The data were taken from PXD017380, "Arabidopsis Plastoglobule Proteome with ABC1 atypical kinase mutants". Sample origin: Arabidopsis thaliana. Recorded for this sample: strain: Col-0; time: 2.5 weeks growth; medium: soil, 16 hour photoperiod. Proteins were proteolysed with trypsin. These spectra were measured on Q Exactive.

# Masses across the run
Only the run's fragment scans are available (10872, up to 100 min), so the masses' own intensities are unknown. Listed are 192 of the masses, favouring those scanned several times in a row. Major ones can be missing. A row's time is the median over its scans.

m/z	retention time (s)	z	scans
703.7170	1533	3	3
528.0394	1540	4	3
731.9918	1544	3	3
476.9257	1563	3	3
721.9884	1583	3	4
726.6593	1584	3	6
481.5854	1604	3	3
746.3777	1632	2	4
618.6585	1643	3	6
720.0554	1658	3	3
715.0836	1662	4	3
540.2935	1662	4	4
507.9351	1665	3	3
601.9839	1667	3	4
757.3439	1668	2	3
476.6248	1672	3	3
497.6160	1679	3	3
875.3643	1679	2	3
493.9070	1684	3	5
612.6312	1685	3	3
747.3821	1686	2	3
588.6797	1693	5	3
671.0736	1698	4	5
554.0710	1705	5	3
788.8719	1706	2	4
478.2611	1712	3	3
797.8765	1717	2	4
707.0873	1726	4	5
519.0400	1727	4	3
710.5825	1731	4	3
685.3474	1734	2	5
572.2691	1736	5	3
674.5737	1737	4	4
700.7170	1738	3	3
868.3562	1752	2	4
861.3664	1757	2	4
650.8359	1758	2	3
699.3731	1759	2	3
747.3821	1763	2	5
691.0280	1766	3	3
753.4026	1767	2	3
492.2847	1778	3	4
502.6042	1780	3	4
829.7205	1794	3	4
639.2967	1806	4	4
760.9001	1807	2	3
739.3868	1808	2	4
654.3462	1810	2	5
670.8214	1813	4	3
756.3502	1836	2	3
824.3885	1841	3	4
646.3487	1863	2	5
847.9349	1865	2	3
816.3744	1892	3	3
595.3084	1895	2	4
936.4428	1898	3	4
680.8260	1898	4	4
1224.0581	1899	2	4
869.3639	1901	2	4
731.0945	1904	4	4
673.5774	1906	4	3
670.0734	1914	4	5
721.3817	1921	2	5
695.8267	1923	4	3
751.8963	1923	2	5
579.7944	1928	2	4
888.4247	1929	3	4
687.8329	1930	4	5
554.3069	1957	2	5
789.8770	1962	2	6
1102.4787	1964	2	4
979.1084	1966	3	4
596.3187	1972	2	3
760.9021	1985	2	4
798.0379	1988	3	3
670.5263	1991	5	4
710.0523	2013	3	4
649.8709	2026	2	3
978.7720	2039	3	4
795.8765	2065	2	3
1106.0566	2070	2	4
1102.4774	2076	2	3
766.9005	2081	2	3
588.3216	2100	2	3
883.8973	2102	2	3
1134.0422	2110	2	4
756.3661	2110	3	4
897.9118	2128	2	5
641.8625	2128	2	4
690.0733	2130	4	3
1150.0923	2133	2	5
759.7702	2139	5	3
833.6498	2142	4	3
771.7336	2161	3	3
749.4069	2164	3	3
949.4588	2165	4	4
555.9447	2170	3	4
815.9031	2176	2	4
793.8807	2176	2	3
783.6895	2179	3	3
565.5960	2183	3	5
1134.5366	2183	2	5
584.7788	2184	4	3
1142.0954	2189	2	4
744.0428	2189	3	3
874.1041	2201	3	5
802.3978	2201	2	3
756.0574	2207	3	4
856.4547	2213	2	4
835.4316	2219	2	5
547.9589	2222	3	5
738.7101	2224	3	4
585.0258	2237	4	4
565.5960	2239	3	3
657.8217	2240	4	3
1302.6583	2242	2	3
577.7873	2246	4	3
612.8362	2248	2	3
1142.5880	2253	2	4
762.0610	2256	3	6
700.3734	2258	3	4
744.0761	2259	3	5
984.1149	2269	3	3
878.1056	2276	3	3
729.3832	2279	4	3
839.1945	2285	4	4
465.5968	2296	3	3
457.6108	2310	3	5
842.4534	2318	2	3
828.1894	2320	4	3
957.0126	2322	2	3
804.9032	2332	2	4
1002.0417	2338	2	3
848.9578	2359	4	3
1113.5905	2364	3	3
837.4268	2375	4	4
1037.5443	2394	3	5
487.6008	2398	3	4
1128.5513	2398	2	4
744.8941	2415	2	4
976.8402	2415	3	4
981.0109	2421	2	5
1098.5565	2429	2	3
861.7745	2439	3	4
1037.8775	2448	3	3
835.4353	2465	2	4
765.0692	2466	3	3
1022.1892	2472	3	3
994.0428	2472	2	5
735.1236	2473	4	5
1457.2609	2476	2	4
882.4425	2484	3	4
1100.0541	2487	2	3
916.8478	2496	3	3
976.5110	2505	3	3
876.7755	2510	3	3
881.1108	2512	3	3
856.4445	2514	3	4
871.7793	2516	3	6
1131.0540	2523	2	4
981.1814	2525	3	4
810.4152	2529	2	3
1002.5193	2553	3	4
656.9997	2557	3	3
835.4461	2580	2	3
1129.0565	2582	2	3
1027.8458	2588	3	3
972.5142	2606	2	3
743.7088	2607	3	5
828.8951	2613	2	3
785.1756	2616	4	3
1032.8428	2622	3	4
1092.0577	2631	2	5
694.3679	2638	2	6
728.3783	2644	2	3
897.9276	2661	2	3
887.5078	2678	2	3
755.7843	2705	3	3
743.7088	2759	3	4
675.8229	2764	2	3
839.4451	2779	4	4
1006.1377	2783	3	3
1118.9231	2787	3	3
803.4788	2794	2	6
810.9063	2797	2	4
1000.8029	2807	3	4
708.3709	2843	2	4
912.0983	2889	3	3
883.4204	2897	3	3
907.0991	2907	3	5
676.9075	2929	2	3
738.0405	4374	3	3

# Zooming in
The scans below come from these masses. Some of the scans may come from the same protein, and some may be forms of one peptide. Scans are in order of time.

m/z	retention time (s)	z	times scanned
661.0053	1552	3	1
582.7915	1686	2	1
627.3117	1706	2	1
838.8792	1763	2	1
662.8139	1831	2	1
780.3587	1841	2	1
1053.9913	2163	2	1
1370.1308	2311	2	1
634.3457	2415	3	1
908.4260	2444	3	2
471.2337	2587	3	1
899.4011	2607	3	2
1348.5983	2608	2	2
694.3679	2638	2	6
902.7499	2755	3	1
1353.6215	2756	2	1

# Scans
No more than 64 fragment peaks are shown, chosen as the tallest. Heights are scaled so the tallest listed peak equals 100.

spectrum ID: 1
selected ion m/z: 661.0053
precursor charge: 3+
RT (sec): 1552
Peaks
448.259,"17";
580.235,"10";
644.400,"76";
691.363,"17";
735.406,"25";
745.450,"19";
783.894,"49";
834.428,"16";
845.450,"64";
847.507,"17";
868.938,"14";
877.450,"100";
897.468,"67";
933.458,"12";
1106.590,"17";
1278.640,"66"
Proposed peptide: VQSVGEKM[Oxidation]EMTTPVITSK (confidence 0.70) / VQSVGEKMEM[Oxidation]TTPVITSK (confidence 0.15)
Same sequence; the site is what is uncertain.
Source protein: Heme-binding-like protein At3g10130, chloroplastic (At3g10130, Q9SR77)
Fragment assignments, assuming the first: 644.400 [y(6)] | 691.363 [y(12)++] | 745.450 [y(7)] | 845.450 [y(16)-CH4SO++] | 868.938 [y(16)-NH3++] | 877.450 [y(16)++] | 1106.590 [y(10)]

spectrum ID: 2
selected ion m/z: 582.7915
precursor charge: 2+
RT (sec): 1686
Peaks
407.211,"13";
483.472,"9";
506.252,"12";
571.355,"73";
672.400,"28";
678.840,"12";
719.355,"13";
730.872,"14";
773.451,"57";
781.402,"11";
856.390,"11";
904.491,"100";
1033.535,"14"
Proposed peptide: MEMTTPVVTR (confidence 0.99)
Source protein: Heme-binding-like protein At3g10130, chloroplastic (At3g10130, Q9SR77)
Fragment assignments: 571.355 [y(5)] | 672.400 [y(6)] | 773.451 [y(7)] | 904.491 [y(8)] | 1033.535 [y(9)]

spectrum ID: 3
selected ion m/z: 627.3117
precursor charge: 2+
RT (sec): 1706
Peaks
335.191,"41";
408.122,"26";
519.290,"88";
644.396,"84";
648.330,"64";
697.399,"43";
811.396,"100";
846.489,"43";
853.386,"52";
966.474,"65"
Proposed peptide: MEM[Oxidation]TTPVITSK (confidence 0.60) / M[Oxidation]EMTTPVITSK (confidence 0.30)
Same sequence; the site is what is uncertain.
Source protein: Heme-binding-like protein At3g10130, chloroplastic (At3g10130, Q9SR77)
Fragment assignments, assuming the first: 335.191 [y(3)] | 408.122 [b(3)] | 644.396 [y(6)] | 846.489 [y(8)]

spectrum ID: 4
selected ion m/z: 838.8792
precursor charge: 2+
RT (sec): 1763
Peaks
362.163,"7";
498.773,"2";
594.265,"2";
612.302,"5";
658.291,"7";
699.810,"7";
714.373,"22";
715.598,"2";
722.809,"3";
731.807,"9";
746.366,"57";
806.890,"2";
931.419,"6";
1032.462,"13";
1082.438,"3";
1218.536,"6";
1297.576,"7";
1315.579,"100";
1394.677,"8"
Proposed peptide: TIM[Oxidation]PGETGFDSYGASK (confidence 0.90)
Source protein: Heme-binding-like protein At3g10130, chloroplastic (At3g10130, Q9SR77)
Fragment assignments: 612.302 [y(6)] | 658.291 [y(13)++] | 699.810 [y(14)-CH4SO++] | 722.809 [y(14)-H2O++] | 731.807 [y(14)++] | 931.419 [y(9)] | 1032.462 [y(10)] | 1218.536 [y(12)] | 1297.576 [y(13)-H2O] | 1315.579 [y(13)]

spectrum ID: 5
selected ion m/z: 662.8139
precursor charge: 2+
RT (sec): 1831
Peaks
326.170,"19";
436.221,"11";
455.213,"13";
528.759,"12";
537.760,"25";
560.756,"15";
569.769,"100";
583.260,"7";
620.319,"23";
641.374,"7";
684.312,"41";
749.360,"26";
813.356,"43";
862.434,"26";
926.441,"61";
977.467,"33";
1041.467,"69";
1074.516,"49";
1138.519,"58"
Proposed peptide: SVPDLETM[Oxidation]NFR (confidence 0.99)
Source protein: Heme-binding-like protein At3g10130, chloroplastic (At3g10130, Q9SR77)
Fragment assignments: 326.170 [int(PDL)] | 455.213 [y(7)-NH3++] | 560.756 [y(9)-H2O++] | 569.769 [y(9)++] | 583.260 [y(4)] | 620.319 [y(5)-CH4SO] | 684.312 [y(5)] | 749.360 [y(6)-CH4SO] | 813.356 [y(6)] | 926.441 [y(7)] | 977.467 [y(8)-CH4SO] | 1041.467 [y(8)] | 1074.516 [y(9)-CH4SO] | 1138.519 [y(9)]

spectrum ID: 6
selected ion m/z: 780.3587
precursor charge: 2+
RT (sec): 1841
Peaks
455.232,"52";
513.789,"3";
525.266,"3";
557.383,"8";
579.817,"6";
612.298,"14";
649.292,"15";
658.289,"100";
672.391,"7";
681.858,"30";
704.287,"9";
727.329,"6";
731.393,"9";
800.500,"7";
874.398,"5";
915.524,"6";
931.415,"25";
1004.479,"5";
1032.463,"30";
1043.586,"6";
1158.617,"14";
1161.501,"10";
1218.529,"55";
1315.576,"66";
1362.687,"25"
Compared with scan 4, this peptide measures about 117.04 Da lighter. The peaks in common include scan 4's y(6), y(9), y(10), y(12), y(13) and y(13)++.
Proposed peptide: IMPGETGFDSYGASK (confidence 0.99)
Source protein: Heme-binding-like protein At3g10130, chloroplastic (At3g10130, Q9SR77)
Fragment assignments: 525.266 [y(5)] | 612.298 [y(6)] | 649.292 [y(13)-H2O++] | 658.289 [y(13)++] | 727.329 [y(7)] | 874.398 [y(8)] | 931.415 [y(9)] | 1032.463 [y(10)] | 1161.501 [y(11)] | 1218.529 [y(12)] | 1315.576 [y(13)]

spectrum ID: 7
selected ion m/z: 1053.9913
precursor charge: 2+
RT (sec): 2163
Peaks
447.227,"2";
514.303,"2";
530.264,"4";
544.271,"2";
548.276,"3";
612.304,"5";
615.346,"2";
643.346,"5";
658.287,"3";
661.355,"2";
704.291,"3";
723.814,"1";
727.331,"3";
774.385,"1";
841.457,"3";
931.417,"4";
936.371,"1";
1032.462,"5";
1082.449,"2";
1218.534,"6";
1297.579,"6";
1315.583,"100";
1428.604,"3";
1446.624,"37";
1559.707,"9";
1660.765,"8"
Compared with scan 6, the neutral mass is about 547.27 Da heavier. Shared peaks include that scan's y(6), y(7), y(9), y(10), y(12), y(13) and y(13)++.
Proposed peptide: FVAETIMPGETGFDSYGASK (confidence 0.90)
Source protein: Heme-binding-like protein At3g10130, chloroplastic (At3g10130, Q9SR77)
Fragment assignments: 447.227 [b(4)] | 530.264 [b(5)-H2O] | 548.276 [b(5)] | 612.304 [y(6)] | 643.346 [b(6)-H2O] | 658.287 [y(13)++] | 661.355 [b(6)] | 723.814 [y(14)++] | 727.331 [y(7)] | 774.385 [b(7)-H2O] | 931.417 [y(9)] | 1032.462 [y(10)] | 1218.534 [y(12)] | 1297.579 [y(13)-H2O] | 1315.583 [y(13)] | 1428.604 [y(14)-H2O] | 1446.624 [y(14)] | 1559.707 [y(15)] | 1660.765 [y(16)]

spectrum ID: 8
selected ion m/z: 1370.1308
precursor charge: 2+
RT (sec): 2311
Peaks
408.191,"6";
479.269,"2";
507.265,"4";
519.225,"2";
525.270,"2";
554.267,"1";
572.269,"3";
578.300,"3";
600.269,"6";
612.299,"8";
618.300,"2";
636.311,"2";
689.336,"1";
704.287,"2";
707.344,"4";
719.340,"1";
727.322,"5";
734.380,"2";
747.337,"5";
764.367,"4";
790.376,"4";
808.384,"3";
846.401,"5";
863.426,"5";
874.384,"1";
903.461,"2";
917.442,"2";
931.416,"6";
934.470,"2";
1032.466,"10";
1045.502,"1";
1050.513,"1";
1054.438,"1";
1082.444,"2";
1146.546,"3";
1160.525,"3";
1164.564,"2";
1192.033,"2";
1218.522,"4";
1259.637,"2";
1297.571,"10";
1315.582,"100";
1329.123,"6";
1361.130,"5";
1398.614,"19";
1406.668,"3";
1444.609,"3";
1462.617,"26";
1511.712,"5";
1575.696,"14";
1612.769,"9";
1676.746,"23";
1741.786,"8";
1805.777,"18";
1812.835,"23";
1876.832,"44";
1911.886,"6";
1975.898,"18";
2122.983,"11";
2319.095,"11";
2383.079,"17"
Against scan 4, this peptide measures about 1062.50 Da heavier. The peaks in common include that scan's y(6), y(9), y(10), y(12) and y(13).
Proposed peptide: QVEPYFVAETIM[Oxidation]PGETGFDSYGASK (confidence 0.99)
Source protein: Heme-binding-like protein At3g10130, chloroplastic (At3g10130, Q9SR77)
Fragment assignments: 408.191 [int(PYF)] | 507.265 [y(5)-H2O] | 525.270 [y(5)] | 578.300 [int(PYFVA)] | 600.269 [b(5)-NH3] | 612.299 [y(6)] | 707.344 [int(PYFVAE)] | 727.322 [y(7)] | 747.337 [b(6)-NH3] | 764.367 [b(6)] | 846.401 [b(7)-NH3] | 863.426 [b(7)] | 874.384 [y(8)] | 917.442 [b(8)-NH3] | 931.416 [y(9)] | 934.470 [b(8)] | 1032.466 [y(10)] | 1045.502 [b(9)-H2O] | 1146.546 [b(10)-H2O] | 1164.564 [b(10)] | 1192.033 [y(22)++] | 1218.522 [y(12)] | 1259.637 [b(11)-H2O] | 1297.571 [y(13)-H2O] | 1315.582 [y(13)] | 1361.130 [parent-H2O++] | 1398.614 [y(14)-CH4SO] | 1406.668 [b(12)-H2O] | 1444.609 [y(14)-H2O] | 1462.617 [y(14)] | 1511.712 [y(15)-CH4SO] | 1575.696 [y(15)] | 1676.746 [y(16)] | 1741.786 [y(17)-CH4SO] | 1805.777 [y(17)] | 1812.835 [y(18)-CH4SO] | 1876.832 [y(18)] | 1975.898 [y(19)] | 2122.983 [y(20)] | 2319.095 [y(22)-CH4SO] | 2383.079 [y(22)]

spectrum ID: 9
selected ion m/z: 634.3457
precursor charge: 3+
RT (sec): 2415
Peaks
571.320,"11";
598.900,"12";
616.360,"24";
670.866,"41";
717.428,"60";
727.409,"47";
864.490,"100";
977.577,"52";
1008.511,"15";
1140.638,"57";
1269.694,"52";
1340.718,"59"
Proposed peptide: SFNVLAEYLFGK[Carbamidomethyl]NTIK (confidence 0.35)
Source protein: Heme-binding-like protein At3g10130, chloroplastic (At3g10130, Q9SR77), if the peptide is right
Fragment assignments: 670.866 [y(11)++] | 717.428 [y(6)] | 727.409 [y(12)++] | 864.490 [y(7)] | 977.577 [y(8)] | 1140.638 [y(9)] | 1269.694 [y(10)] | 1340.718 [y(11)]

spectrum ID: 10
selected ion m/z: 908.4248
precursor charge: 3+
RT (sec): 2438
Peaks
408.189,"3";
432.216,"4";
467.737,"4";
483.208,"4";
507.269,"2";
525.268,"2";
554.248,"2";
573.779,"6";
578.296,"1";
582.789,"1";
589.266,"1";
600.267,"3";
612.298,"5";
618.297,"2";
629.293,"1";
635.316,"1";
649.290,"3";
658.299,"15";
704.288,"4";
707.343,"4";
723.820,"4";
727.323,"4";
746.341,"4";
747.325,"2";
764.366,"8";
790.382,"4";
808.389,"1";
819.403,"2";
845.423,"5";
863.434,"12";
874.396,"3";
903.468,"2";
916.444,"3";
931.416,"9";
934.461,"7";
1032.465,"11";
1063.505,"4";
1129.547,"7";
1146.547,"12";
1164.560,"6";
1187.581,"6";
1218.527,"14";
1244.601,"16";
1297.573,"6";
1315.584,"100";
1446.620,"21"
Against scan 8, this peptide measures about 15.99 Da lighter. The peaks in common include that scan's y(5), y(6), y(7), y(8), y(9), y(10), y(12) and y(13). Shifted by that mass: scan 8's y(14) to 1446.620.
Proposed peptide: QVEPYFVAETIMPGETGFDSYGASK (confidence 0.99)
Source protein: Heme-binding-like protein At3g10130, chloroplastic (At3g10130, Q9SR77)
Fragment assignments: 525.268 [y(5)] | 578.296 [int(PYFVA)] | 589.266 [int(PGETGF)] | 600.267 [b(5)-NH3] | 612.298 [y(6)] | 649.290 [y(13)-H2O++] | 658.299 [y(13)++] | 707.343 [int(PYFVAE)] | 723.820 [y(14)++] | 727.323 [y(7)] | 746.341 [b(6)-H2O] | 747.325 [b(6)-NH3] | 764.366 [b(6)] | 845.423 [b(7)-H2O] | 863.434 [b(7)] | 874.396 [y(8)] | 916.444 [b(8)-H2O] | 931.416 [y(9)] | 934.461 [b(8)] | 1032.465 [y(10)] | 1063.505 [b(9)] | 1146.547 [b(10)-H2O] | 1164.560 [b(10)] | 1218.527 [y(12)] | 1297.573 [y(13)-H2O] | 1315.584 [y(13)] | 1446.620 [y(14)]

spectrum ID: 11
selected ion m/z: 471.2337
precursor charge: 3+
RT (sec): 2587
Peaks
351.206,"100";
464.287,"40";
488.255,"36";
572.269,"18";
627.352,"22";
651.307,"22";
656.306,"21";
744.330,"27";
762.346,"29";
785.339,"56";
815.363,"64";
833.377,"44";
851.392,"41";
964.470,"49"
Proposed peptide: SFNVLAEYLFGK and an aluminium ion in place of three protons (+23.958 Da), position not fixed by the fragments (confidence 0.40)
Source protein: Heme-binding-like protein At3g10130, chloroplastic (At3g10130, Q9SR77), if the peptide is right
Fragment assignments: 351.206 [y(3)] | 464.287 [y(4)] | 627.352 [y(5)] | 762.346 [y(6)-H2O] | 785.339 [b(7)] | 833.377 [y(7)-H2O] | 851.392 [y(7)] | 964.470 [y(8)]

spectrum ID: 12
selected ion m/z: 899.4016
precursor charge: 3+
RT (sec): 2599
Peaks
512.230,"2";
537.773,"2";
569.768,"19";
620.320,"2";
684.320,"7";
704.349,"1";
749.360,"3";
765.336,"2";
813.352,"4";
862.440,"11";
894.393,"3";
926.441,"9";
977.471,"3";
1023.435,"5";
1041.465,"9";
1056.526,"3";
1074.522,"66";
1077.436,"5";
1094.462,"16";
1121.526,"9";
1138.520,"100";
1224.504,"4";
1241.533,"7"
Compared with scan 5, the neutral mass is about 1371.57 Da heavier. The peaks in common include that scan's y(5), y(6), y(7), y(8), y(9) and y(9)++.
Proposed peptide: FDSSTNLEEAFMSVPDLETM[Oxidation]NFR (confidence 0.90)
Source protein: Heme-binding-like protein At3g10130, chloroplastic (At3g10130, Q9SR77)
Fragment assignments: 512.230 [y(8)-H2O++] | 569.768 [y(9)++] | 620.320 [y(5)-CH4SO] | 684.320 [y(5)] | 749.360 [y(6)-CH4SO] | 765.336 [b(7)] | 813.352 [y(6)] | 862.440 [y(7)-CH4SO] | 894.393 [b(8)] | 926.441 [y(7)] | 977.471 [y(8)-CH4SO] | 1023.435 [b(9)] | 1041.465 [y(8)] | 1074.522 [y(9)-CH4SO] | 1077.436 [b(10)-NH3] | 1094.462 [b(10)] | 1121.526 [y(19)-H2O++] | 1138.520 [y(9)] | 1224.504 [b(11)-NH3] | 1241.533 [b(11)]

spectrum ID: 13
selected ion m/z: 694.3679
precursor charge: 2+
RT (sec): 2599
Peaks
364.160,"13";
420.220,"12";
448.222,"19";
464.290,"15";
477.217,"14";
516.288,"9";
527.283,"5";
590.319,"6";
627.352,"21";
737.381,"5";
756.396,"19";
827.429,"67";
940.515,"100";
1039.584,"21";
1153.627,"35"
Proposed peptide: SFNVLAEYLFGK (confidence 0.99)
Source protein: Heme-binding-like protein At3g10130, chloroplastic (At3g10130, Q9SR77)
Fragment assignments: 448.222 [b(4)] | 464.290 [y(4)] | 627.352 [y(5)] | 756.396 [y(6)] | 827.429 [y(7)] | 940.515 [y(8)] | 1039.584 [y(9)] | 1153.627 [y(10)]

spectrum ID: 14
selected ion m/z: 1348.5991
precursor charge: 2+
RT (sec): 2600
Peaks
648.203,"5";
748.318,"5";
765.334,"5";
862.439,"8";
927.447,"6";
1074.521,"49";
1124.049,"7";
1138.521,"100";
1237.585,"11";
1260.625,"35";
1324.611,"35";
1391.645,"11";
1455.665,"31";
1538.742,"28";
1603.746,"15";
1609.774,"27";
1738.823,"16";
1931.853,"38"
Proposed peptide: FDSSTNLEEAFMSVPDLETM[Oxidation]NFR (confidence 0.60)
Source protein: Heme-binding-like protein At3g10130, chloroplastic (At3g10130, Q9SR77), if the peptide is right
Fragment assignments: 748.318 [b(7)-NH3] | 765.334 [b(7)] | 862.439 [y(7)-CH4SO] | 1074.521 [y(9)-CH4SO] | 1138.521 [y(9)] | 1237.585 [y(10)] | 1260.625 [y(11)-CH4SO] | 1324.611 [y(11)] | 1455.665 [y(12)] | 1609.774 [y(14)-CH4SO] | 1931.853 [y(16)]

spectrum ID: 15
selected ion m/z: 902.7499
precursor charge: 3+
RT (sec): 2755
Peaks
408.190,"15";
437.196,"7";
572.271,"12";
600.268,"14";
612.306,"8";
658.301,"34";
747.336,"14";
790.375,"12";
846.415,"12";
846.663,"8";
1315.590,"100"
Relative to scan 10, the neutral mass is about 17.02 Da lighter. The peaks in common include that scan's y(6), y(13) and y(13)++. Shifted by that mass: that scan's b(6) to 747.336, b(7) to 846.415.
Proposed peptide: [Gln->pyro-Glu]-QVEPYFVAETIMPGETGFDSYGASK (confidence 0.90)
Source protein: Heme-binding-like protein At3g10130, chloroplastic (At3g10130, Q9SR77)
Fragment assignments: 437.196 [b(4)] | 600.268 [b(5)] | 612.306 [y(6)] | 658.301 [y(13)++] | 747.336 [b(6)] | 846.415 [b(7)] | 1315.590 [y(13)]

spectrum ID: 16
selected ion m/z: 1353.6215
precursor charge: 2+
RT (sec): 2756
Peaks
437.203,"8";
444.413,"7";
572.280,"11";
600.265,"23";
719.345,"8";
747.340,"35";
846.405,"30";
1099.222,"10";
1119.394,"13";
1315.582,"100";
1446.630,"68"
The same neutral mass as scan 15, at another charge and at about the same time. The peaks in common include scan 15's b(4), b(5), b(6), b(7) and y(13).
Proposed peptide: [Gln->pyro-Glu]-QVEPYFVAETIMPGETGFDSYGASK (confidence 0.90)
Source protein: Heme-binding-like protein At3g10130, chloroplastic (At3g10130, Q9SR77)
Fragment assignments: 437.203 [b(4)] | 600.265 [b(5)] | 719.345 [a(6)] | 747.340 [b(6)] | 846.405 [b(7)] | 1315.582 [y(13)] | 1446.630 [y(14)]

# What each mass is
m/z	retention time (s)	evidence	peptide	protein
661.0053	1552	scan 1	VQSVGEKM[Oxidation]EMTTPVITSK (site uncertain)	At3g10130
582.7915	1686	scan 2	MEMTTPVVTR	At3g10130
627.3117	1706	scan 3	MEM[Oxidation]TTPVITSK (site uncertain)	At3g10130
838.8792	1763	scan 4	TIM[Oxidation]PGETGFDSYGASK	At3g10130
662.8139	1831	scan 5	SVPDLETM[Oxidation]NFR	At3g10130
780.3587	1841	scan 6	IMPGETGFDSYGASK	At3g10130
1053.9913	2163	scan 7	FVAETIMPGETGFDSYGASK	At3g10130
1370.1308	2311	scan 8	QVEPYFVAETIM[Oxidation]PGETGFDSYGASK	At3g10130
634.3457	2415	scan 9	SFNVLAEYLFGK[Carbamidomethyl]NTIK (only a guess)	At3g10130, if the peptide is right
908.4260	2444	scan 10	QVEPYFVAETIMPGETGFDSYGASK	At3g10130
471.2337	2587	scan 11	SFNVLAEYLFGK, carrying an aluminium ion in place of three protons (+23.958 Da) at an undetermined site (only a guess)	At3g10130, if the peptide is right
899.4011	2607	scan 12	FDSSTNLEEAFMSVPDLETM[Oxidation]NFR	At3g10130
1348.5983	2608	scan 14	FDSSTNLEEAFMSVPDLETM[Oxidation]NFR (uncertain)	At3g10130, if the peptide is right
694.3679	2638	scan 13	SFNVLAEYLFGK	At3g10130
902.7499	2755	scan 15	[Gln->pyro-Glu]-QVEPYFVAETIMPGETGFDSYGASK	At3g10130
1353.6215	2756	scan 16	[Gln->pyro-Glu]-QVEPYFVAETIMPGETGFDSYGASK	At3g10130

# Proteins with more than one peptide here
- Scans 1, 2, 3, 4, 5, 6, 7, 8, 10, 12, 13, 15 and 16: 10 peptides of Heme-binding-like protein At3g10130, chloroplastic (At3g10130, Q9SR77). These scans cover residues 98-120, 132-168, 175-184 and 186-203 of its 309 residues. Scans 9, 11 and 14 may belong here too.